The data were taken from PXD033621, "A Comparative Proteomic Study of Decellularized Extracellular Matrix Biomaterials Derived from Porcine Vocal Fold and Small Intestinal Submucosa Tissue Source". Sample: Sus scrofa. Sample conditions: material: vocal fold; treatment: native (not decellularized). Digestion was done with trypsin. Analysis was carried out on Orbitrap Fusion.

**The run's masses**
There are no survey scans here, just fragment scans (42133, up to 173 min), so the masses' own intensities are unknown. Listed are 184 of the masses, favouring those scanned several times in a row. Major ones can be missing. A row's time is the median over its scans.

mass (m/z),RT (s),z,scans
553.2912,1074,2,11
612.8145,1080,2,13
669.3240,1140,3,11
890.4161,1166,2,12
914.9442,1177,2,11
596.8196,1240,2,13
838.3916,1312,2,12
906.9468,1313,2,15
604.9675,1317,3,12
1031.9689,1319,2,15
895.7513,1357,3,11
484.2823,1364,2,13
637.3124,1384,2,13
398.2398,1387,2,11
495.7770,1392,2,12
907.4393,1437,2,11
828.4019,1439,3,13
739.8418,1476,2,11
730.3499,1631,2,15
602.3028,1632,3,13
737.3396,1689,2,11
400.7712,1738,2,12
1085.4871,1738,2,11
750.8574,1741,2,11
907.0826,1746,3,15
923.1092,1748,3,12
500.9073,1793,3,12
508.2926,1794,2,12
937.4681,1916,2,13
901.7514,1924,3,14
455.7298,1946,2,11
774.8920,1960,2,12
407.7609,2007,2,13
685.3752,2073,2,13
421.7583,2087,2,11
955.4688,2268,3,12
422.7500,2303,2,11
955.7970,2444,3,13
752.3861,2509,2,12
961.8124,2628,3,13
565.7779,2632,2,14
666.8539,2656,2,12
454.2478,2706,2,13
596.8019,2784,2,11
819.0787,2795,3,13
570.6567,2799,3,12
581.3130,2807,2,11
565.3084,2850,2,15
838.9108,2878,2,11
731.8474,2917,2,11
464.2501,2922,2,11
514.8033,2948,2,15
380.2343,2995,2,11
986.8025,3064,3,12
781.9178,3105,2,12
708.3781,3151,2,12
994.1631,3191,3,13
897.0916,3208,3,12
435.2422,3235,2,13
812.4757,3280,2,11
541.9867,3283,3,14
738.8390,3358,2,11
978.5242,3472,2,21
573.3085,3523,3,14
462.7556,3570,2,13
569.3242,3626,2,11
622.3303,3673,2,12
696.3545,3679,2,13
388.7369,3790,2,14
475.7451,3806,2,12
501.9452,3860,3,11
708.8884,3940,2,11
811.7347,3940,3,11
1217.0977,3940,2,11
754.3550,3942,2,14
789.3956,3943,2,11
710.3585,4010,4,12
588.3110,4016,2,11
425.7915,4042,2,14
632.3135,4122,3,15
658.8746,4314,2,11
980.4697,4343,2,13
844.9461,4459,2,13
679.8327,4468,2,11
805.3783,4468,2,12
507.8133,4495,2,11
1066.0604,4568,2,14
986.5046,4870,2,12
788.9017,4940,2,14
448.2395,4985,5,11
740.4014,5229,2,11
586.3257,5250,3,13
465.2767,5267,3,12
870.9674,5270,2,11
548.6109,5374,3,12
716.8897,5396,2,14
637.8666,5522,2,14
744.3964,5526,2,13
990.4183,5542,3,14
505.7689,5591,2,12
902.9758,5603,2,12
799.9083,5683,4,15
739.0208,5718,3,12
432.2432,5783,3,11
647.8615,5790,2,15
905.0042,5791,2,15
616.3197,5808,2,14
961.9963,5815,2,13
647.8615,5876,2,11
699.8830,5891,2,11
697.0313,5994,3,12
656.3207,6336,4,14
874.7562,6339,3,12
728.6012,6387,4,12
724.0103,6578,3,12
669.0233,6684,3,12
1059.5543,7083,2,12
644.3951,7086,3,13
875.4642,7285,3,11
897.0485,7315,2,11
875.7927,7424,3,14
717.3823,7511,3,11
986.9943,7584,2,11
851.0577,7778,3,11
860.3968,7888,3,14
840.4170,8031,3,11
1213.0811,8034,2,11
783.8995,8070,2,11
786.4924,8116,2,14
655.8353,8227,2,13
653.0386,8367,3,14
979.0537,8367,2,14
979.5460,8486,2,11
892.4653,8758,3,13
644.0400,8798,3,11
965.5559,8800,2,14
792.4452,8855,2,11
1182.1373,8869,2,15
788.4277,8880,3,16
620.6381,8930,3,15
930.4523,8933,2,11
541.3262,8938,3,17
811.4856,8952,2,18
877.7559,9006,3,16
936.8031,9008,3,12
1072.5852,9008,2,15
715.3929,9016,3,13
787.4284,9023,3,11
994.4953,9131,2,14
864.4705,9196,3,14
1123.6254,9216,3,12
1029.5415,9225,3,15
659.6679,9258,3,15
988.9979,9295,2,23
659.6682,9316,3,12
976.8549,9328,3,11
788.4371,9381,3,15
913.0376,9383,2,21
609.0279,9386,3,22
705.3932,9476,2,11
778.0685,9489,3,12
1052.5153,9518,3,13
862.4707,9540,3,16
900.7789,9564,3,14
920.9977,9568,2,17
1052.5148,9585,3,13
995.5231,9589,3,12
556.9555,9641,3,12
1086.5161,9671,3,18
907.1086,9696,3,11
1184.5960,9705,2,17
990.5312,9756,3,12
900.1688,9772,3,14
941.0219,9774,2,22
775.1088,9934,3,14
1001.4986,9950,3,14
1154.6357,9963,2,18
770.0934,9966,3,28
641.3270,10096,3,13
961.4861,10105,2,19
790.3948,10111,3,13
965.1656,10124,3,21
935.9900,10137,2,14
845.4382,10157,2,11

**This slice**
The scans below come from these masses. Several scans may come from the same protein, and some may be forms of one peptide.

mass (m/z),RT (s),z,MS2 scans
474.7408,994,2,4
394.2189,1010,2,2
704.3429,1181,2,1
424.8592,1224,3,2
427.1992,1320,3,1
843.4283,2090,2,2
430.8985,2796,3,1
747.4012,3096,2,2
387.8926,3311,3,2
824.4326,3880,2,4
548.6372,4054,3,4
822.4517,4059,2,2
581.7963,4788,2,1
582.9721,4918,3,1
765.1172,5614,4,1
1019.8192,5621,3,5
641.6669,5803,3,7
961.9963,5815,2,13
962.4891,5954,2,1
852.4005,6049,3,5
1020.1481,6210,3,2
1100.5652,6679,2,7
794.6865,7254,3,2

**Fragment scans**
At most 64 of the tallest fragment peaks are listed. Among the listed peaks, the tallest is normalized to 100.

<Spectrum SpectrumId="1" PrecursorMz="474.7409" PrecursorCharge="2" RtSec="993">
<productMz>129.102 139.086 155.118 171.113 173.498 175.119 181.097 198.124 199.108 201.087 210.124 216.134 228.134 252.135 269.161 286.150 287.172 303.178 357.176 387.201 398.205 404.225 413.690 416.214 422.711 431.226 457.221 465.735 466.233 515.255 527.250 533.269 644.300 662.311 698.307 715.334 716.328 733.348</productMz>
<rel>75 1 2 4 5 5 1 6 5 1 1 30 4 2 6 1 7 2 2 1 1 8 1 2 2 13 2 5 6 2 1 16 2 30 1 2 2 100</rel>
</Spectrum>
Ranking:
- SKAEETQR, probability 0.99
Annotation: 175.119 -> y1; 198.124 -> b2-H2O; 199.108 -> b2-NH3; 201.087 -> internal AE; 216.134 -> b2; 269.161 -> b3-H2O; 286.150 -> y2-NH3; 287.172 -> b3; 303.178 -> y2; 387.201 -> y3-NH3; 398.205 -> b4-H2O; 404.225 -> y3; 416.214 -> b4; 422.711 -> y7-NH3++; 431.226 -> y7++; 465.735 -> parent-H2O++; 466.233 -> parent-H2O++ 13C; 515.255 -> y4-H2O; 527.250 -> b5-H2O; 533.269 -> y4; 644.300 -> y5-H2O; 662.311 -> y5; 715.334 -> y6-H2O; 716.328 -> y6-NH3; 733.348 -> y6

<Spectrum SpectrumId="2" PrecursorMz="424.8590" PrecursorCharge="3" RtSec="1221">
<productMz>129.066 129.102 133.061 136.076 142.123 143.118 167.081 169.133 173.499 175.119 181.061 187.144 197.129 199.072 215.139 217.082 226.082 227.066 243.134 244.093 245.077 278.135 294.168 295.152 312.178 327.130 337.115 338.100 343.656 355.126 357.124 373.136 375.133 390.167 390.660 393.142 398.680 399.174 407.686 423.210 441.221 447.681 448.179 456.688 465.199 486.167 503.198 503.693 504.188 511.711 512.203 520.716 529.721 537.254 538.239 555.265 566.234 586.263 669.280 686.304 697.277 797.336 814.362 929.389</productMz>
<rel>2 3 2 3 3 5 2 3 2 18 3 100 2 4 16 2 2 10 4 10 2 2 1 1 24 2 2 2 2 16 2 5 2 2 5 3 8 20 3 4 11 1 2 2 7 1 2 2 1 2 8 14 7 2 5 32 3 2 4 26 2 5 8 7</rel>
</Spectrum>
Ranking:
- TLEDQMNEHR, probability 0.99
Annotation: 175.119 -> y1; 187.144 -> a2; 197.129 -> b2-H2O; 215.139 -> b2; 217.082 -> internal ED-CO; 227.066 -> internal ED-H2O; 243.134 -> internal LE; 244.093 -> internal DQ; 245.077 -> internal ED; 278.135 -> y4++; 294.168 -> y2-H2O; 295.152 -> y2-NH3; 312.178 -> y2; 343.656 -> y5++; 355.126 -> internal EDQ-H2O; 373.136 -> internal EDQ; 375.133 -> internal DQM; 398.680 -> y6-H2O++; 399.174 -> y6-NH3++; 407.686 -> y6++; 423.210 -> y3-H2O; 441.221 -> y3; 456.688 -> y7-NH3++; 465.199 -> y7++; 520.716 -> y8-H2O++; 529.721 -> y8++; 537.254 -> y4-H2O; 538.239 -> y4-NH3; 555.265 -> y4; 586.263 -> y9++; 669.280 -> y5-NH3; 686.304 -> y5; 797.336 -> y6-NH3; 814.362 -> y6; 929.389 -> y7

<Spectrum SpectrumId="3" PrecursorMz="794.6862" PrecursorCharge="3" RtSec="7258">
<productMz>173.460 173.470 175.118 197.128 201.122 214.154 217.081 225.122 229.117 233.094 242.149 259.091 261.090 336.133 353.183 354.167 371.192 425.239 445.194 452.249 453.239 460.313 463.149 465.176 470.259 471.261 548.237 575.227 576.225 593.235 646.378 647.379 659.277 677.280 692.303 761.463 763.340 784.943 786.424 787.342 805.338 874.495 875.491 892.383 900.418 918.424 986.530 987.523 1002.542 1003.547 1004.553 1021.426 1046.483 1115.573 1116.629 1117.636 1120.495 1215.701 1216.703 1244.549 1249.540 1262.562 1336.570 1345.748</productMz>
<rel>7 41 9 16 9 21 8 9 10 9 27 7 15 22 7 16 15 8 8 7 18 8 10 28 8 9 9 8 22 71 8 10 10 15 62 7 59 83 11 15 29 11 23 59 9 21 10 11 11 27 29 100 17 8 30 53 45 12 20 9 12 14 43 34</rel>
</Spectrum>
Ranking:
- MESDLTQLQSEVEEAVQEC[+58.0055]R, probability 0.99
Annotation: 175.118 -> y1; 201.122 -> internal DL-CO; 214.154 -> internal QL-CO; 217.081 -> internal ES; 229.117 -> internal DL; 233.094 -> y3++; 242.149 -> internal QL; 259.091 -> internal EE; 261.090 -> b2; 336.133 -> y2; 445.194 -> internal ESDL; 463.149 -> b4; 465.176 -> y3; 575.227 -> y4-H2O; 593.235 -> y4; 677.280 -> b6; 692.303 -> y5; 763.340 -> y6; 805.338 -> b7; 892.383 -> y7; 900.418 -> b8-H2O; 918.424 -> b8; 1021.426 -> y8; 1046.483 -> b9; 1120.495 -> y9; 1244.549 -> b11-H2O; 1249.540 -> y10; 1262.562 -> b11; 1336.570 -> y11

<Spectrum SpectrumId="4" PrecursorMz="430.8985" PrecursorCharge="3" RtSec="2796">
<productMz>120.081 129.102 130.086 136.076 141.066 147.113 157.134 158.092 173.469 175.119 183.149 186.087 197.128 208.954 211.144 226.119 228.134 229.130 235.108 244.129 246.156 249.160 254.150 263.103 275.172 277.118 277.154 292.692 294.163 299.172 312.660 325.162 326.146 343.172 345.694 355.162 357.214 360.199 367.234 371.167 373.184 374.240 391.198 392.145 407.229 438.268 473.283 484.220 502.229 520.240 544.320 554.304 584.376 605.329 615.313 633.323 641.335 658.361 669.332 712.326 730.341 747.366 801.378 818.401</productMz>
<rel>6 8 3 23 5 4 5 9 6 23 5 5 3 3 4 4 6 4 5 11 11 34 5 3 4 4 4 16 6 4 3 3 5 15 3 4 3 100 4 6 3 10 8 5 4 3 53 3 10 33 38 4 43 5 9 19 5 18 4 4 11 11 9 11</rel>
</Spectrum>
Ranking:
- KDFELNALNAR, probability 0.99
Annotation: 120.081 -> imm F; 158.092 -> y1-NH3; 175.119 -> y1; 186.087 -> internal NA; 226.119 -> b2-H2O; 228.134 -> internal LN; 229.130 -> y2-NH3; 235.108 -> internal DF-CO; 244.129 -> b2; 246.156 -> y2; 263.103 -> internal DF; 277.118 -> internal FE; 299.172 -> internal LNA; 343.172 -> y3-NH3; 360.199 -> y3; 373.184 -> b3-H2O; 391.198 -> b3; 392.145 -> internal DFE; 473.283 -> y4; 502.229 -> b4-H2O; 520.240 -> b4; 544.320 -> y5; 605.329 -> a5; 615.313 -> b5-H2O; 633.323 -> b5; 641.335 -> y6-NH3; 658.361 -> y6; 730.341 -> b6-NH3; 747.366 -> b6; 801.378 -> b7-NH3; 818.401 -> b7

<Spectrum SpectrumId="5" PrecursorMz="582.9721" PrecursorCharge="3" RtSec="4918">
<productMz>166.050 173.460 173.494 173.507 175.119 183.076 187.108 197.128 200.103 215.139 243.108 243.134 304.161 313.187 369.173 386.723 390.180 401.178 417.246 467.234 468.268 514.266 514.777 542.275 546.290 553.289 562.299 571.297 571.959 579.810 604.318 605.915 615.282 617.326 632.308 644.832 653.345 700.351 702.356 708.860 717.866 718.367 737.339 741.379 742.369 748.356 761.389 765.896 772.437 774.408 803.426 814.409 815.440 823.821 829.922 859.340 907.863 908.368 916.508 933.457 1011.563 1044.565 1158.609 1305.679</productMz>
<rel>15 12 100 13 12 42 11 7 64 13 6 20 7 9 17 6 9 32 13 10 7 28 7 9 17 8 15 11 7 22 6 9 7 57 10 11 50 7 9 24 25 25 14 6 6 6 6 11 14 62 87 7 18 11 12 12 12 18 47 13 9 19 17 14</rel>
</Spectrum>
Ranking:
- AQLEFNQIK[+58.0055]AEIER, probability 0.75
Annotation: 175.119 -> y1; 183.076 -> b2-NH3; 200.103 -> b2; 215.139 -> internal LE-CO; 243.108 -> internal NQ; 243.134 -> internal LE; 304.161 -> y2; 313.187 -> b3; 390.180 -> internal FNQ; 417.246 -> y3; 546.290 -> y4; 579.810 -> y9++; 617.326 -> y5; 644.832 -> y10-NH3++; 653.345 -> y10++; 708.860 -> y11-H2O++; 717.866 -> y11++; 718.367 -> y11++ 13C; 765.896 -> y12-NH3++; 774.408 -> y12++; 803.426 -> y6; 829.922 -> y13-NH3++; 916.508 -> y7; 1044.565 -> y8; 1158.609 -> y9; 1305.679 -> y10

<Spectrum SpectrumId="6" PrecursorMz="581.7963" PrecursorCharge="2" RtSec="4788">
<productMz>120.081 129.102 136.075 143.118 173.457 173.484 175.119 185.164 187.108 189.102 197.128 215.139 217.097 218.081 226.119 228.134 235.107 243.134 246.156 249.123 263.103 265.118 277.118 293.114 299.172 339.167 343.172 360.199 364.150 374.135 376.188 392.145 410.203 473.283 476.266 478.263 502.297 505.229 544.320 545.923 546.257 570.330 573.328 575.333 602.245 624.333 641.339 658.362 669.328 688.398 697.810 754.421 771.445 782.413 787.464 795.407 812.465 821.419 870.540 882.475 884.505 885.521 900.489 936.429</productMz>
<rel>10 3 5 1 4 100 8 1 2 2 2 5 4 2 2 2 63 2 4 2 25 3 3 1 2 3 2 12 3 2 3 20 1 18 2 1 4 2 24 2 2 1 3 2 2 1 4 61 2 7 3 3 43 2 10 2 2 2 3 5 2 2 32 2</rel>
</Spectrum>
Compared with scan 4, the neutral mass is about 128.10 Da lighter. Recurring here: scan 4's y1, y2, y3, y4, y5 and y6. Shifted by that mass: scan 4's b3 to 263.103 (b2 here), b4 to 392.145 (b3 here), b5 to 505.229 (b4 here).
Ranking:
- DFELNALNAR, probability 0.99
Annotation: 120.081 -> imm F; 175.119 -> y1; 215.139 -> internal EL-CO; 228.134 -> internal LN; 235.107 -> a2; 243.134 -> internal EL; 246.156 -> y2; 249.123 -> internal FE-CO; 263.103 -> b2; 277.118 -> internal FE; 299.172 -> internal LNA; 343.172 -> y3-NH3; 360.199 -> y3; 364.150 -> a3; 374.135 -> b3-H2O; 392.145 -> b3; 473.283 -> y4; 505.229 -> b4; 544.320 -> y5; 602.245 -> b5-NH3; 641.339 -> y6-NH3; 658.362 -> y6; 754.421 -> y7-NH3; 771.445 -> y7; 882.475 -> y8-H2O; 900.489 -> y8

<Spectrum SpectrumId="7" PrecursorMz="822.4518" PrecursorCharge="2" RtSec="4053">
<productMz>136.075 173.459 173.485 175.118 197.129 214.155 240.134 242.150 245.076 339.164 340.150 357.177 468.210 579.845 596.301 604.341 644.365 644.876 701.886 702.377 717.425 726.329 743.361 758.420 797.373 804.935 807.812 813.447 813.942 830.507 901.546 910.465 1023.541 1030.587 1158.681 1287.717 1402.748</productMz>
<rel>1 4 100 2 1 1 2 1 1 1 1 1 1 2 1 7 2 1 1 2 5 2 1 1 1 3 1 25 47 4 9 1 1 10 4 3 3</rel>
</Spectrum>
Ranking:
- QLDEKEALISQLTR, probability 0.99
Annotation: 175.118 -> y1; 214.155 -> a2; 242.150 -> b2; 245.076 -> internal DE; 339.164 -> b3-H2O; 340.150 -> b3-NH3; 357.177 -> b3; 468.210 -> b4-H2O; 579.845 -> y10++; 596.301 -> b5-H2O; 604.341 -> y5; 644.365 -> y11++; 701.886 -> y12++; 717.425 -> y6; 726.329 -> b6-NH3; 743.361 -> b6; 758.420 -> y13++; 797.373 -> b7-NH3; 813.447 -> parent-H2O++; 813.942 -> parent-NH3++; 830.507 -> y7; 901.546 -> y8; 1023.541 -> b9-NH3; 1030.587 -> y9; 1158.681 -> y10; 1287.717 -> y11; 1402.748 -> y12

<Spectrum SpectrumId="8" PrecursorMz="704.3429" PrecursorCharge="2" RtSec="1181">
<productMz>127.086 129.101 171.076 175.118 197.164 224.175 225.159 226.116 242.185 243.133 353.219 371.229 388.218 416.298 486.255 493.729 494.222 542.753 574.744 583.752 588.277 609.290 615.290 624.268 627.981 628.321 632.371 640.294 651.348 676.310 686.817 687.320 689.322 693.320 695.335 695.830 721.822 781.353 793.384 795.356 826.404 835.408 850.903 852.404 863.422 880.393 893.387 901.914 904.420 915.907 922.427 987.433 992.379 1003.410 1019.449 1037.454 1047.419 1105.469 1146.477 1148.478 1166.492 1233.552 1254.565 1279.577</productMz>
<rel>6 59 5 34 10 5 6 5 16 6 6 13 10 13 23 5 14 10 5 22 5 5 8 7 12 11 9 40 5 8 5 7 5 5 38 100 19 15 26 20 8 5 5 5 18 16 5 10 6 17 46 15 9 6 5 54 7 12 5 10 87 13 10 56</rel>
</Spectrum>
Ranking:
- KLEDEC[+58.0055]SELKR, probability 0.99
Annotation: 175.118 -> y1; 224.175 -> b2-H2O; 225.159 -> b2-NH3; 242.185 -> b2; 243.133 -> internal LE; 353.219 -> b3-H2O; 371.229 -> b3; 416.298 -> y3; 486.255 -> b4; 574.744 -> y9-H2O++; 583.752 -> y9++; 615.290 -> b5; 632.371 -> y5; 640.294 -> y10++; 695.335 -> parent-H2O++; 695.830 -> parent-NH3++; 793.384 -> y6; 904.420 -> y7-H2O; 922.427 -> y7; 992.379 -> b8; 1019.449 -> y8-H2O; 1037.454 -> y8; 1105.469 -> b9; 1148.478 -> y9-H2O; 1166.492 -> y9; 1233.552 -> b10; 1279.577 -> y10

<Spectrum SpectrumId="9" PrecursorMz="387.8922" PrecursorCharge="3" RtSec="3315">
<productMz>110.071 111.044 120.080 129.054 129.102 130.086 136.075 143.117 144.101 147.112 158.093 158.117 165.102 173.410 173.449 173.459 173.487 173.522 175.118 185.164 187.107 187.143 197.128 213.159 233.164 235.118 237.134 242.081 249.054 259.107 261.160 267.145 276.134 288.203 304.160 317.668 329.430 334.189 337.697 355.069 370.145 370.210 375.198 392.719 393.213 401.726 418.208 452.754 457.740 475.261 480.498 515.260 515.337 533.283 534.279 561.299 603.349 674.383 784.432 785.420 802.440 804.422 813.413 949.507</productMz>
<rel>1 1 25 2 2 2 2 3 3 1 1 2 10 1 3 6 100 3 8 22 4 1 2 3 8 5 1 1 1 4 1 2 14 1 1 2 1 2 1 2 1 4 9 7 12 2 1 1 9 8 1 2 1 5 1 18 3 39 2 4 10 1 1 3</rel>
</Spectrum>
Ranking:
- VIFQLK[+58.0055]AER, probability 0.75
Annotation: 120.080 -> imm F; 158.093 -> y1-NH3; 175.118 -> y1; 185.164 -> a2; 213.159 -> b2; 233.164 -> internal IF-CO; 261.160 -> internal IF; 276.134 -> internal FQ; 304.160 -> y2; 337.697 -> y5++; 375.198 -> y3; 392.719 -> y6-H2O++; 393.213 -> y6-NH3++; 401.726 -> y6++; 475.261 -> y7++; 561.299 -> y4; 674.383 -> y5; 784.432 -> y6-H2O; 785.420 -> y6-NH3; 802.440 -> y6; 949.507 -> y7

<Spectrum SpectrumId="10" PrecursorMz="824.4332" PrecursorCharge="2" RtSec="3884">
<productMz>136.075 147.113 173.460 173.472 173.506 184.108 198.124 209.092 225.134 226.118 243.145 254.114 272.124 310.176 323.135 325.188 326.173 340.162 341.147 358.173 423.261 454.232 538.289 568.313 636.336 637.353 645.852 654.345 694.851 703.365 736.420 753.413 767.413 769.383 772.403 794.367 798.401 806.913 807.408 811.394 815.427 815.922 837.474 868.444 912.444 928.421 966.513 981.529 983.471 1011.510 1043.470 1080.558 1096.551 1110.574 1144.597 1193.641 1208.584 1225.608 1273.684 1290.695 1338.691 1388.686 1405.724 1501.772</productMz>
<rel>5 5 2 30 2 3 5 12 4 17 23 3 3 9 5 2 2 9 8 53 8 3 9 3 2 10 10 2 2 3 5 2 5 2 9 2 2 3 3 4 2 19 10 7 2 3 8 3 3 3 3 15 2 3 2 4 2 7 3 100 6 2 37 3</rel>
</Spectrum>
Ranking:
- NKDPLNETVVDLYK, probability 0.99
Annotation: 136.075 -> imm Y; 147.113 -> y1; 225.134 -> b2-H2O; 226.118 -> b2-NH3; 243.145 -> b2; 310.176 -> y2; 325.188 -> internal PLN; 326.173 -> internal DPL; 340.162 -> b3-H2O; 341.147 -> b3-NH3; 358.173 -> b3; 423.261 -> y3; 454.232 -> internal PLNE; 538.289 -> y4; 568.313 -> b5; 637.353 -> y5; 645.852 -> y11++; 654.345 -> internal PLNETV; 694.851 -> y12-NH3++; 703.365 -> y12++; 736.420 -> y6; 767.413 -> y13++; 794.367 -> b7-NH3; 811.394 -> b7; 815.427 -> parent-H2O++; 815.922 -> parent-NH3++; 837.474 -> y7; 912.444 -> b8; 966.513 -> y8; 1011.510 -> b9; 1080.558 -> y9; 1110.574 -> b10; 1193.641 -> y10; 1208.584 -> b11-NH3; 1225.608 -> b11; 1290.695 -> y11; 1338.691 -> b12; 1388.686 -> y12-NH3; 1405.724 -> y12

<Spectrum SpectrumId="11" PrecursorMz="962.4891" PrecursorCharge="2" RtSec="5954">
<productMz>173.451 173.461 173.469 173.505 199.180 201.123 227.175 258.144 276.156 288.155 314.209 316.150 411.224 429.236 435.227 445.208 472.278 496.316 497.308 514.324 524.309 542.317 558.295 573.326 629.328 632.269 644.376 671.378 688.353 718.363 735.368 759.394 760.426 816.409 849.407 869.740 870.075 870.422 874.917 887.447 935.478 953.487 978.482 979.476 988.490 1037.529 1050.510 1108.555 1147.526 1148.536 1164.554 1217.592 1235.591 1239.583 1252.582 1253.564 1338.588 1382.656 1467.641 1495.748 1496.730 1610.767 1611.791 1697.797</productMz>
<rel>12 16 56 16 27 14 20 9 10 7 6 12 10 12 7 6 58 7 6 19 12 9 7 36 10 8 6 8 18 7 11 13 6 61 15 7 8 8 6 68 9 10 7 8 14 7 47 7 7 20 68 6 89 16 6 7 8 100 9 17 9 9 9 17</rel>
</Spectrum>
Ranking:
- LLSN[+0.9840]LFANYAGADTPVEK, probability 0.99
Annotation: 199.180 -> a2; 201.123 -> internal LS; 227.175 -> b2; 258.144 -> y2-H2O; 276.156 -> y2; 314.209 -> b3; 316.150 -> internal LSN[+0.9840]; 411.224 -> b4-H2O; 429.236 -> b4; 435.227 -> y9-H2O++; 472.278 -> y4; 514.324 -> a5; 524.309 -> b5-H2O; 542.317 -> b5; 573.326 -> y5; 671.378 -> b6-H2O; 688.353 -> y6; 759.394 -> y7; 760.426 -> b7; 816.409 -> y8; 849.407 -> y16++; 870.422 -> y9-NH3; 887.447 -> y9; 953.487 -> parent-H2O++; 1037.529 -> b9; 1050.510 -> y10; 1108.555 -> b10; 1147.526 -> y11-NH3; 1164.554 -> y11; 1217.592 -> y12-H2O; 1235.591 -> y12; 1382.656 -> y13; 1495.748 -> y14; 1610.767 -> y15; 1697.797 -> y16

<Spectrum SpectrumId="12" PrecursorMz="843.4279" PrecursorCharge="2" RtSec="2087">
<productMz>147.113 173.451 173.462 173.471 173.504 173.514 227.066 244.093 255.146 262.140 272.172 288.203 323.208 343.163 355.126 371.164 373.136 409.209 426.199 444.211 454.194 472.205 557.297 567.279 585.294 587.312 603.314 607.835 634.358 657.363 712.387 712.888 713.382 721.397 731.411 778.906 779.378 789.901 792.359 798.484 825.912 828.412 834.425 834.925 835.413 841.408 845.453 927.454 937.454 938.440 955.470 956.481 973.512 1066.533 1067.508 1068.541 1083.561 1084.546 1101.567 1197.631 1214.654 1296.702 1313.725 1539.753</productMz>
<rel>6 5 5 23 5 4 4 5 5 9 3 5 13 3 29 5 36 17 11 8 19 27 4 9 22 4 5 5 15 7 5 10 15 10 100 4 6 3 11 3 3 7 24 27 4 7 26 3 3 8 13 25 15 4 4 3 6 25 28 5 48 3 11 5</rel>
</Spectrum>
Ranking:
- EDQVLQQNPPKFDK, probability 0.99
Annotation: 147.113 -> y1; 227.066 -> b2-H2O; 244.093 -> internal DQ; 262.140 -> y2; 323.208 -> internal PPK; 343.163 -> internal DQV; 355.126 -> b3-H2O; 373.136 -> b3; 409.209 -> y3; 444.211 -> a4; 454.194 -> b4-H2O; 472.205 -> b4; 557.297 -> a5; 567.279 -> b5-H2O; 585.294 -> b5; 607.835 -> y10++; 634.358 -> y5; 657.363 -> y11++; 712.387 -> y12-H2O++; 712.888 -> y12-NH3++; 721.397 -> y12++; 731.411 -> y6; 778.906 -> y13++; 834.425 -> parent-H2O++; 834.925 -> parent-NH3++; 841.408 -> b7; 845.453 -> y7; 956.481 -> y8-NH3; 973.512 -> y8; 1083.561 -> y9-H2O; 1084.546 -> y9-NH3; 1101.567 -> y9; 1197.631 -> y10-NH3; 1214.654 -> y10; 1296.702 -> y11-NH3; 1313.725 -> y11; 1539.753 -> b13

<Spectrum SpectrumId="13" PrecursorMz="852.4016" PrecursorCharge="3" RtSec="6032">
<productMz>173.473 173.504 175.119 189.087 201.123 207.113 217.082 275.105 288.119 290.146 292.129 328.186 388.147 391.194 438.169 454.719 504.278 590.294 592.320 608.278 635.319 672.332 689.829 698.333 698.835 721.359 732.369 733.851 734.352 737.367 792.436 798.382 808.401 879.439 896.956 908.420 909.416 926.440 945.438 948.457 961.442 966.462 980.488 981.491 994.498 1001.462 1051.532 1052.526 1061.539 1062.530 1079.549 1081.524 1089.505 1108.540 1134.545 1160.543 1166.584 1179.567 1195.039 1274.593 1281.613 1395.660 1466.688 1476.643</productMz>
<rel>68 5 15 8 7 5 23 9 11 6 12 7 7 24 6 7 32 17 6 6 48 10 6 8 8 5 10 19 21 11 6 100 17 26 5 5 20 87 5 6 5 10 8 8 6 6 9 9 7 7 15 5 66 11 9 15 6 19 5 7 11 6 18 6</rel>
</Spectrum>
Ranking:
- SEAPPHIFSISDNAYQYMLTDR, probability 0.99
Annotation: 175.119 -> y1; 189.087 -> a2; 201.123 -> internal SI; 217.082 -> b2; 288.119 -> b3; 290.146 -> y2; 292.129 -> internal YQ; 388.147 -> internal SDNA; 391.194 -> y3; 454.719 -> y7-H2O++; 504.278 -> y4; 635.319 -> y5; 698.333 -> b13++; 698.835 -> b13++ 13C; 732.369 -> b7; 733.851 -> b14++; 734.352 -> b14++ 13C; 798.382 -> y6; 879.439 -> b8; 909.416 -> y7-NH3; 926.440 -> y7; 948.457 -> b9-H2O; 966.462 -> b9; 1061.539 -> b10-H2O; 1079.549 -> b10; 1089.505 -> y8; 1134.545 -> y19++; 1160.543 -> y9; 1166.584 -> b11; 1274.593 -> y10; 1281.613 -> b12; 1395.660 -> b13; 1466.688 -> b14; 1476.643 -> y12

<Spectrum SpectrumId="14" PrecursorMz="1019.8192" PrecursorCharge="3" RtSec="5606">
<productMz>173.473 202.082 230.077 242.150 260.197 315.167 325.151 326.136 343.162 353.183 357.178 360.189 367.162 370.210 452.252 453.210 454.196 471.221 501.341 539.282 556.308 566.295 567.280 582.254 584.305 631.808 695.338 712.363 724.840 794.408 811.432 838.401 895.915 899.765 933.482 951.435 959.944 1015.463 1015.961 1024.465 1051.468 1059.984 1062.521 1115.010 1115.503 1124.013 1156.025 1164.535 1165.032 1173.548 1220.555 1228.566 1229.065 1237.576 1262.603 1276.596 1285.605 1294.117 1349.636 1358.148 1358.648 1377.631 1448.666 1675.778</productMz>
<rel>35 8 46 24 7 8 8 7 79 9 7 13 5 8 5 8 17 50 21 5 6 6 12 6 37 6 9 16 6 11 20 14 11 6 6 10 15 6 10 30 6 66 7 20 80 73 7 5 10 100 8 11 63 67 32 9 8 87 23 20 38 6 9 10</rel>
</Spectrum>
Ranking:
- NDLQLQVQAEQDNLADAEERC[+58.0055]DQLIK, probability 0.99
Annotation: 202.082 -> a2; 230.077 -> b2; 242.150 -> internal LQ; 260.197 -> y2; 315.167 -> a3; 325.151 -> b3-H2O; 326.136 -> b3-NH3; 343.162 -> b3; 357.178 -> internal DLQ; 370.210 -> internal QLQ; 453.210 -> b4-H2O; 454.196 -> b4-NH3; 471.221 -> b4; 501.341 -> y4; 556.308 -> a5; 566.295 -> b5-H2O; 567.280 -> b5-NH3; 584.305 -> b5; 631.808 -> y10++; 695.338 -> b6-NH3; 712.363 -> b6; 724.840 -> y12++; 794.408 -> b7-NH3; 811.432 -> b7; 838.401 -> y14++; 895.915 -> y15++; 933.482 -> y7; 951.435 -> y16-NH3++; 959.944 -> y16++; 1015.463 -> y17-H2O++; 1015.961 -> y17-NH3++; 1024.465 -> y17++; 1051.468 -> y18-NH3++; 1059.984 -> y18++; 1062.521 -> y8; 1115.010 -> y19-H2O++; 1115.503 -> y19-NH3++; 1124.013 -> y19++; 1164.535 -> y20-H2O++; 1165.032 -> y20-NH3++; 1173.548 -> y20++; 1228.566 -> y21-H2O++; 1229.065 -> y21-NH3++; 1237.576 -> y21++; 1262.603 -> y10; 1285.605 -> y22-NH3++; 1294.117 -> y22++; 1349.636 -> y23-NH3++; 1358.148 -> y23++; 1358.648 -> y23++ 13C; 1377.631 -> y11; 1448.666 -> y12

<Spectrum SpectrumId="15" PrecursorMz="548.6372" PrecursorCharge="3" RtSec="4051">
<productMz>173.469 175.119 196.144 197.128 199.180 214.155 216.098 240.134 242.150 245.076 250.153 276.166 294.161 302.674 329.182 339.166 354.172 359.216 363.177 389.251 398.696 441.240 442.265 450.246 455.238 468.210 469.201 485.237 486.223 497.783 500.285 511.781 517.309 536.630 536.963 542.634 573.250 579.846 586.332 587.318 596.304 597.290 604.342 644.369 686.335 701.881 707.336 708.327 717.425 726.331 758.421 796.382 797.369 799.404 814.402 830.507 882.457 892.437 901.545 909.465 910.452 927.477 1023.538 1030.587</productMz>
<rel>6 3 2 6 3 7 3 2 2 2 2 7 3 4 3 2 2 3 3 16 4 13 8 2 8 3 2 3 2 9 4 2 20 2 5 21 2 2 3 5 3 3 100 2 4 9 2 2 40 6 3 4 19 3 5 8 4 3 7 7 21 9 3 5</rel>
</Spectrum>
Same neutral mass as scan 7, at another charge and at about the same time. The peaks in common include that scan's y6, y7, y8, y9, y10++, y11++, y12++ and y13++.
Ranking:
- QLDEKEALISQLTR, probability 0.99
Annotation: 175.119 -> y1; 214.155 -> a2; 216.098 -> internal SQ; 242.150 -> b2; 245.076 -> internal DE; 250.153 -> y4-H2O++; 276.166 -> y2; 294.161 -> y5-NH3++; 302.674 -> y5++; 329.182 -> a3; 339.166 -> b3-H2O; 359.216 -> y6++; 363.177 -> b6-H2O++; 389.251 -> y3; 398.696 -> b7-H2O++; 442.265 -> internal KEAL; 455.238 -> b8-H2O++; 468.210 -> b4-H2O; 486.223 -> b4; 500.285 -> y4-NH3; 511.781 -> b9-H2O++; 517.309 -> y4; 542.634 -> parent-H2O+++; 579.846 -> y10++; 586.332 -> y5-H2O; 587.318 -> y5-NH3; 596.304 -> b5-H2O; 597.290 -> b5-NH3; 604.342 -> y5; 644.369 -> y11++; 701.881 -> y12++; 717.425 -> y6; 726.331 -> b6-NH3; 758.421 -> y13++; 796.382 -> b7-H2O; 797.369 -> b7-NH3; 830.507 -> y7; 901.545 -> y8; 909.465 -> b8-H2O; 910.452 -> b8-NH3; 927.477 -> b8; 1023.538 -> b9-NH3; 1030.587 -> y9

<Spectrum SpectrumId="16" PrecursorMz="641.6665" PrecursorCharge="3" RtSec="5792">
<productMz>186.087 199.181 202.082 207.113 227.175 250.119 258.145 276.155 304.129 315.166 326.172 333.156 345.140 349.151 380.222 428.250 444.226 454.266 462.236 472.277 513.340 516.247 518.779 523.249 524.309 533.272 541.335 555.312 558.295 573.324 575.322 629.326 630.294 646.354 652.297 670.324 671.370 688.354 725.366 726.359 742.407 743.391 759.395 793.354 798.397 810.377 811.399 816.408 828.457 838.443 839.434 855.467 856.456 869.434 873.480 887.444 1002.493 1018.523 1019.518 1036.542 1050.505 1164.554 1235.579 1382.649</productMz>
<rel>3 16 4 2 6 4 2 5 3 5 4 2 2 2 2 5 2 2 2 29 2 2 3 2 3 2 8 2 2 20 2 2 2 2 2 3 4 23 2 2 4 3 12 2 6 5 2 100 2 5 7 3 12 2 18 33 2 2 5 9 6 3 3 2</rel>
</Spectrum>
Against scan 11, the neutral mass is about 0.99 Da lighter. Recurring here: that scan's y6, y7, y8, y9, y10, y11, y12 and y13. Shifted by that mass: that scan's b4 to 428.250, b5 to 541.335, b9 to 1036.542.
Ranking:
- LLSNLFANYAGADTPVEK, probability 0.99
Annotation: 186.087 -> internal AN; 199.181 -> a2; 202.082 -> internal SN; 227.175 -> b2; 258.145 -> y2-H2O; 276.155 -> y2; 315.166 -> internal LSN; 326.172 -> internal PVE; 333.156 -> internal FAN; 345.140 -> internal GADT; 349.151 -> internal ANY; 428.250 -> b4; 444.226 -> y9++; 454.266 -> y4-H2O; 462.236 -> internal SNLF; 472.277 -> y4; 513.340 -> a5; 524.309 -> b5-NH3; 541.335 -> b5; 555.312 -> y5-H2O; 573.324 -> y5; 671.370 -> b6-NH3; 688.354 -> y6; 742.407 -> b7-NH3; 759.395 -> y7; 798.397 -> y8-H2O; 816.408 -> y8; 855.467 -> b8-H2O; 856.456 -> b8-NH3; 869.434 -> y9-H2O; 873.480 -> b8; 887.444 -> y9; 1018.523 -> b9-H2O; 1019.518 -> b9-NH3; 1036.542 -> b9; 1050.505 -> y10; 1164.554 -> y11; 1235.579 -> y12; 1382.649 -> y13

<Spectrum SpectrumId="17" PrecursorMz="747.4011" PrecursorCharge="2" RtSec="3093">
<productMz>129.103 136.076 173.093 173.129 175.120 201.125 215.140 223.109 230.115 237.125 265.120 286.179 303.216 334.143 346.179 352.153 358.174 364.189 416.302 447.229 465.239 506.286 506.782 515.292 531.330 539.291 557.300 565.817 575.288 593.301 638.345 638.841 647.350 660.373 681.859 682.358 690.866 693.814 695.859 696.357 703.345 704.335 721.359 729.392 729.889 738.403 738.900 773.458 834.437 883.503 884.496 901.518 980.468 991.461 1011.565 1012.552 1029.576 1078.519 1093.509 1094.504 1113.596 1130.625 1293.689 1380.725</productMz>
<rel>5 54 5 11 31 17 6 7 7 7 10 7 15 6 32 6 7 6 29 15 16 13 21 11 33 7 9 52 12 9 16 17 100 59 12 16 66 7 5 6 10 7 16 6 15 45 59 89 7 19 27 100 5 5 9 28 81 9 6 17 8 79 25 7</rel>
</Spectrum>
Ranking:
- LSYTQQLEDLKR, probability 0.99
Annotation: 136.076 -> imm Y; 173.129 -> a2; 175.120 -> y1; 201.125 -> b2; 230.115 -> internal TQ; 237.125 -> internal YT-CO; 265.120 -> internal YT; 303.216 -> y2; 334.143 -> internal SYT-H2O; 346.179 -> b3-H2O; 352.153 -> internal SYT; 358.174 -> internal TQQ; 364.189 -> b3; 416.302 -> y3; 447.229 -> b4-H2O; 465.239 -> b4; 506.286 -> y8-H2O++; 506.782 -> y8-NH3++; 515.292 -> y8++; 531.330 -> y4; 557.300 -> y9-NH3++; 565.817 -> y9++; 575.288 -> b5-H2O; 593.301 -> b5; 638.345 -> y10-H2O++; 638.841 -> y10-NH3++; 647.350 -> y10++; 660.373 -> y5; 681.859 -> y11-H2O++; 682.358 -> y11-NH3++; 690.866 -> y11++; 703.345 -> b6-H2O; 704.335 -> b6-NH3; 721.359 -> b6; 738.403 -> parent-H2O++; 738.900 -> parent-NH3++; 773.458 -> y6; 834.437 -> b7; 883.503 -> y7-H2O; 884.496 -> y7-NH3; 901.518 -> y7; 1011.565 -> y8-H2O; 1012.552 -> y8-NH3; 1029.576 -> y8; 1078.519 -> b9; 1113.596 -> y9-NH3; 1130.625 -> y9; 1293.689 -> y10; 1380.725 -> y11

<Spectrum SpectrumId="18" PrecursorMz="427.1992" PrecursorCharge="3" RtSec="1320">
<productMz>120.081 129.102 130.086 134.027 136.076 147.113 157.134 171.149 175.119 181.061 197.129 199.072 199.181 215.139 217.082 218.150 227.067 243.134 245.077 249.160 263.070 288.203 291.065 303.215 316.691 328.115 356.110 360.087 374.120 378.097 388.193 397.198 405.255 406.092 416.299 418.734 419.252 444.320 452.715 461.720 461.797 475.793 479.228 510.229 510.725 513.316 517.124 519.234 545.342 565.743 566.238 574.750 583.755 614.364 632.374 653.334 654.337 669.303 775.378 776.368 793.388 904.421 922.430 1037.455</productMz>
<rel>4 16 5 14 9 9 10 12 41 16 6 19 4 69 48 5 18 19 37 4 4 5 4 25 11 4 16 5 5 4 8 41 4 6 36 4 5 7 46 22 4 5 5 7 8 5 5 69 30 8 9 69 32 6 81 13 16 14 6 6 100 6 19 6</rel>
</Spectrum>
Relative to scan 8, this peptide measures about 128.10 Da lighter. Shared peaks include scan 8's y1, y3, y5, y6, y7, y8 and y9++. Moved by the same mass: that scan's b3 to 243.134 (b2 here).
Ranking:
- LEDEC[+58.0055]SELKR, probability 0.99
Annotation: 175.119 -> y1; 199.072 -> internal SE-H2O; 215.139 -> a2; 217.082 -> internal SE; 227.067 -> internal ED-H2O; 243.134 -> b2; 245.077 -> internal ED; 263.070 -> internal EC[+58.0055]-CO; 291.065 -> internal EC[+58.0055]; 303.215 -> y2; 316.691 -> y5++; 356.110 -> internal EDE-H2O; 360.087 -> internal EC[+58.0055]S-H2O; 374.120 -> internal EDE; 378.097 -> internal EC[+58.0055]S; 388.193 -> y6-H2O++; 397.198 -> y6++; 406.092 -> internal DEC[+58.0055]; 416.299 -> y3; 452.715 -> y7-H2O++; 461.720 -> y7++; 510.229 -> y8-H2O++; 510.725 -> y8-NH3++; 519.234 -> y8++; 545.342 -> y4; 574.750 -> y9-H2O++; 583.755 -> y9++; 614.364 -> y5-H2O; 632.374 -> y5; 775.378 -> y6-H2O; 776.368 -> y6-NH3; 793.388 -> y6; 904.421 -> y7-H2O; 922.430 -> y7; 1037.455 -> y8

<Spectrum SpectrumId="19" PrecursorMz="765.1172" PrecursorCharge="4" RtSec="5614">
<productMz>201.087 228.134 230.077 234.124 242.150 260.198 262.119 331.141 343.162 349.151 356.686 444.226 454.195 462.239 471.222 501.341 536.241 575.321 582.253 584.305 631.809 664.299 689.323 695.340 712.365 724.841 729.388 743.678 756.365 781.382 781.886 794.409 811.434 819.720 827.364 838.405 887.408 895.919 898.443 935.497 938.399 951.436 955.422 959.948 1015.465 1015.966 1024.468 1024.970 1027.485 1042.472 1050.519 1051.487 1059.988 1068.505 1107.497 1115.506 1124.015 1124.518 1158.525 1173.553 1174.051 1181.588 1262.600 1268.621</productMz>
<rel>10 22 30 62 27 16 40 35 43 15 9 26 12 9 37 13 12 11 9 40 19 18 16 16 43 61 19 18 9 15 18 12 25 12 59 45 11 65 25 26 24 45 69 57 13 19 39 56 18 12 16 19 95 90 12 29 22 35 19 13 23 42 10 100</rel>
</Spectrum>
Same neutral mass as scan 14, in a different charge state and at about the same time. Shared peaks include scan 14's y12++, y14++, y15++, y16++, y17++, y18++, y19++ and y20++.
Ranking:
- NDLQLQVQAEQDNLADAEERC[+58.0055]DQLIK, probability 0.99
Annotation: 201.087 -> internal AE; 228.134 -> internal QV; 230.077 -> b2; 242.150 -> internal LQ; 260.198 -> y2; 343.162 -> b3; 454.195 -> b4-NH3; 471.222 -> b4; 501.341 -> y4; 584.305 -> b5; 631.809 -> y10++; 689.323 -> y11++; 695.340 -> b6-NH3; 712.365 -> b6; 724.841 -> y12++; 781.382 -> y13++; 781.886 -> y13++ 13C; 794.409 -> b7-NH3; 811.434 -> b7; 838.405 -> y14++; 887.408 -> y15-NH3++; 895.919 -> y15++; 951.436 -> y16-NH3++; 959.948 -> y16++; 1015.465 -> y17-H2O++; 1015.966 -> y17-H2O++ 13C; 1024.468 -> y17++; 1024.970 -> y17++ 13C; 1059.988 -> y18++; 1115.506 -> y19-NH3++; 1124.015 -> y19++; 1124.518 -> y19++ 13C; 1173.553 -> y20++; 1174.051 -> y20++ 13C; 1262.600 -> y10
Likely co-fragmented peptide: NFSLLQYQC[+58.0055]DLK/2 at m/z 765.37, with 262.119 -> b2; 349.151 -> b3; 462.239 -> b4; 536.241 -> y4; 575.321 -> b5; 664.299 -> y5; 827.364 -> y6; 955.422 -> y7; 1068.505 -> y8; 1181.588 -> y9; 1268.621 -> y10

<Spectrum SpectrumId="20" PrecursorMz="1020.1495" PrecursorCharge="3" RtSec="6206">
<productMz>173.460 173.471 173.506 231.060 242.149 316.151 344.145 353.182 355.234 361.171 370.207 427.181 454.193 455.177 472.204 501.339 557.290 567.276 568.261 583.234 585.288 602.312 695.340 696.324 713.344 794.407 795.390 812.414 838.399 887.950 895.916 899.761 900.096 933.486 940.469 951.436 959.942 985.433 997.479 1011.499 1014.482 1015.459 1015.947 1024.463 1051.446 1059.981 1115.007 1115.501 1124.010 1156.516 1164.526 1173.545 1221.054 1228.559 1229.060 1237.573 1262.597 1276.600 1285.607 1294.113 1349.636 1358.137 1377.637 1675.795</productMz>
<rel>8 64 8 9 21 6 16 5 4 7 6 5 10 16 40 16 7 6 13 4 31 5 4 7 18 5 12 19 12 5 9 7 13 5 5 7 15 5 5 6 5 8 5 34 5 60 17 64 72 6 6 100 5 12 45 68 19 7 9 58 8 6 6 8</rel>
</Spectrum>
Against scan 19, the neutral mass is about 0.99 Da heavier. Shared peaks include that scan's y10, y14++, y15++, y16++, y17++, y18++, y19++ and y20++. Moved by the same mass: that scan's b2 to 231.060, b3 to 344.145, b4 to 472.204, b5 to 585.288, b6 to 713.344.
Ranking:
- N[+0.9840]DLQLQVQAEQDNLADAEERC[+58.0055]DQLIK, probability 0.98
Annotation: 231.060 -> b2; 242.149 -> internal LQ; 316.151 -> a3; 344.145 -> b3; 355.234 -> internal LQL; 370.207 -> internal QLQ; 454.193 -> b4-H2O; 455.177 -> b4-NH3; 472.204 -> b4; 501.339 -> y4; 557.290 -> a5; 567.276 -> b5-H2O; 568.261 -> b5-NH3; 585.288 -> b5; 695.340 -> b6-H2O; 696.324 -> b6-NH3; 713.344 -> b6; 794.407 -> b7-H2O; 795.390 -> b7-NH3; 812.414 -> b7; 838.399 -> y14++; 895.916 -> y15++; 933.486 -> y7; 940.469 -> b8; 951.436 -> y16-NH3++; 959.942 -> y16++; 1011.499 -> b9; 1015.459 -> y17-H2O++; 1015.947 -> y17-NH3++; 1024.463 -> y17++; 1059.981 -> y18++; 1115.007 -> y19-H2O++; 1115.501 -> y19-NH3++; 1124.010 -> y19++; 1173.545 -> y20++; 1228.559 -> y21-H2O++; 1229.060 -> y21-NH3++; 1237.573 -> y21++; 1262.597 -> y10; 1285.607 -> y22-NH3++; 1294.113 -> y22++; 1349.636 -> y23-NH3++; 1358.137 -> y23++; 1377.637 -> y11; 1675.795 -> y14

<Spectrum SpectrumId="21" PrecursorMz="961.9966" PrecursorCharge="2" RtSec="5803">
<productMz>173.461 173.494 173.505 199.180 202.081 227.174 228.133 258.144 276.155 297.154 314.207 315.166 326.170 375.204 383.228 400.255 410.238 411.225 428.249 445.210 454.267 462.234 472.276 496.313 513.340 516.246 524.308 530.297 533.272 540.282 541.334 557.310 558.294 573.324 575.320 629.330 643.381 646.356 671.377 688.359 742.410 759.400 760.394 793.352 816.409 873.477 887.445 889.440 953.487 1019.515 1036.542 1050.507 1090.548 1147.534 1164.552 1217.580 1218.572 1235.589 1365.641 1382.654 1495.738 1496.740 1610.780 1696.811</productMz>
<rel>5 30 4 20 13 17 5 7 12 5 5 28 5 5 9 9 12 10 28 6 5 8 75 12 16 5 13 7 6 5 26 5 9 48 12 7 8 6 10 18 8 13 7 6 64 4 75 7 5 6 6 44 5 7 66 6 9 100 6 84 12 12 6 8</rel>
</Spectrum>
The same neutral mass as scan 16, in a different charge state and at about the same time. The peaks in common include that scan's y4, y5, y8, y9, y10, y11, y12 and y13.
Ranking:
- LLSNLFANYAGADTPVEK, probability 0.99
Annotation: 199.180 -> a2; 202.081 -> internal SN; 227.174 -> b2; 228.133 -> internal NL; 258.144 -> y2-H2O; 276.155 -> y2; 297.154 -> internal LSN-H2O; 314.207 -> b3; 315.166 -> internal LSN; 326.170 -> internal PVE; 375.204 -> internal NLF; 400.255 -> a4; 410.238 -> b4-H2O; 411.225 -> b4-NH3; 428.249 -> b4; 454.267 -> y4-H2O; 462.234 -> internal SNLF; 472.276 -> y4; 513.340 -> a5; 524.308 -> b5-NH3; 541.334 -> b5; 573.324 -> y5; 671.377 -> b6-NH3; 742.410 -> b7-NH3; 816.409 -> y8; 873.477 -> b8; 887.445 -> y9; 953.487 -> parent-NH3++; 1019.515 -> b9-NH3; 1036.542 -> b9; 1050.507 -> y10; 1090.548 -> b10-NH3; 1147.534 -> y11-NH3; 1164.552 -> y11; 1217.580 -> y12-H2O; 1218.572 -> y12-NH3; 1235.589 -> y12; 1365.641 -> y13-NH3; 1382.654 -> y13; 1495.738 -> y14; 1496.740 -> y14 13C; 1696.811 -> y16

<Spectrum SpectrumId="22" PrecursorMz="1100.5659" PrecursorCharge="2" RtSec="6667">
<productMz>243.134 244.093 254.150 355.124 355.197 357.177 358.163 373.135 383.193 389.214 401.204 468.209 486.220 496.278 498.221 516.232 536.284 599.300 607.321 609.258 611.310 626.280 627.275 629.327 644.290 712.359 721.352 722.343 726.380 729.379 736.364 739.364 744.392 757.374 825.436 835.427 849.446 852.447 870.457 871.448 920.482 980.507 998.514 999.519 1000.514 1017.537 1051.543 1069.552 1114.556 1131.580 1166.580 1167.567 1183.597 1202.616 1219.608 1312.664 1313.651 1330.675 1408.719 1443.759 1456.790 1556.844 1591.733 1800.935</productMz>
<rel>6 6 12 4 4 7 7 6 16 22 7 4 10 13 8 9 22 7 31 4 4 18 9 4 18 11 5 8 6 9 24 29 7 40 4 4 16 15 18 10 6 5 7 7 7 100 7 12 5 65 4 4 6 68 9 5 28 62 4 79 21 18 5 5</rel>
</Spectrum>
Ranking:
- GTLEDQIIQANPALEAFGNAK, probability 0.99
Annotation: 243.134 -> internal LE; 244.093 -> internal DQ; 254.150 -> b3-H2O; 355.124 -> internal EDQ-H2O; 357.177 -> internal DQI; 358.163 -> internal LED; 373.135 -> internal EDQ; 383.193 -> b4-H2O; 389.214 -> y4; 401.204 -> b4; 486.220 -> internal LEDQ; 498.221 -> b5-H2O; 516.232 -> b5; 536.284 -> y5; 607.321 -> y6; 626.280 -> b6-H2O; 629.327 -> internal PALEAF; 644.290 -> b6; 729.379 -> a7; 736.364 -> y7; 739.364 -> b7-H2O; 757.374 -> b7; 849.446 -> y8; 852.447 -> b8-H2O; 870.457 -> b8; 920.482 -> y9; 980.507 -> b9-H2O; 998.514 -> b9; 999.519 -> y10-H2O; 1000.514 -> y10-NH3; 1017.537 -> y10; 1051.543 -> b10-H2O; 1069.552 -> b10; 1114.556 -> y11-NH3; 1131.580 -> y11; 1166.580 -> b11-NH3; 1183.597 -> b11; 1202.616 -> y12; 1312.664 -> y13-H2O; 1313.651 -> y13-NH3; 1330.675 -> y13; 1443.759 -> y14; 1556.844 -> y15

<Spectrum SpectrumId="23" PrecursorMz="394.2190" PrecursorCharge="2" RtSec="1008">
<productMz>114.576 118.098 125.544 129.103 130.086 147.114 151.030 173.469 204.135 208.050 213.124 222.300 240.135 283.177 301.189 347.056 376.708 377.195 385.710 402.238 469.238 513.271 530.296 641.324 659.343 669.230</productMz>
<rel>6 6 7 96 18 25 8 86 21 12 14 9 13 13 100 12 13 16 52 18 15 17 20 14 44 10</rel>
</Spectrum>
Ranking:
- KEQTPGK, probability 0.99
Annotation: 129.103 -> y1-H2O; 130.086 -> y1-NH3; 147.114 -> y1; 204.135 -> y2; 240.135 -> b2-H2O; 283.177 -> y3-H2O; 301.189 -> y3; 385.710 -> parent-NH3++; 402.238 -> y4; 469.238 -> b4-H2O; 513.271 -> y5-NH3; 530.296 -> y5; 641.324 -> b6; 659.343 -> y6

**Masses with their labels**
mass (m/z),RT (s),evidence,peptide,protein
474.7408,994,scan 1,SKAEETQR,MYH7
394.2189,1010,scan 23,KEQTPGK,MYH7
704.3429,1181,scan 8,KLEDEC[+58.0055]SELKR,MYH7
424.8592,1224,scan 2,TLEDQMNEHR,MYH7
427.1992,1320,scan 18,LEDEC[+58.0055]SELKR,MYH7
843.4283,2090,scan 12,EDQVLQQNPPKFDK,MYH7
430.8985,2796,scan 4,KDFELNALNAR,MYH7
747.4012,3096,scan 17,LSYTQQLEDLKR,a variant or close relative of MYH7
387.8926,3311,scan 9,VIFQLK[+58.0055]AER (uncertain),"MYH7, if the peptide is right"
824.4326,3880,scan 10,NKDPLNETVVDLYK,MYH7
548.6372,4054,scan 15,QLDEKEALISQLTR,MYH7
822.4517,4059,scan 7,QLDEKEALISQLTR,MYH7
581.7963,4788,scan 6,DFELNALNAR,MYH7
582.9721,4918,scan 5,AQLEFNQIK[+58.0055]AEIER (uncertain),"a variant or close relative of MYH7, if the peptide is right"
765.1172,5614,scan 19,NDLQLQVQAEQDNLADAEERC[+58.0055]DQLIK,MYH7
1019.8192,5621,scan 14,NDLQLQVQAEQDNLADAEERC[+58.0055]DQLIK,MYH7
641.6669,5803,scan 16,LLSNLFANYAGADTPVEK,MYH7
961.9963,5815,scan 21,LLSNLFANYAGADTPVEK,MYH7
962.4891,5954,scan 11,LLSN[+0.9840]LFANYAGADTPVEK,MYH7
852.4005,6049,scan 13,SEAPPHIFSISDNAYQYMLTDR,MYH7
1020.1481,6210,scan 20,N[+0.9840]DLQLQVQAEQDNLADAEERC[+58.0055]DQLIK,MYH7
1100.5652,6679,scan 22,GTLEDQIIQANPALEAFGNAK,MYH7
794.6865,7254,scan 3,MESDLTQLQSEVEEAVQEC[+58.0055]R,a variant or close relative of MYH7

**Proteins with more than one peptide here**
- Scans 1, 2, 3, 4, 6, 7, 8, 10, 11, 12, 13, 14, 15, 16, 17, 18, 19, 20, 21, 22 and 23: 16 peptides of Myosin-7 (MYH7, P79293) or of its close relatives. Scans 5 and 9 may belong here too.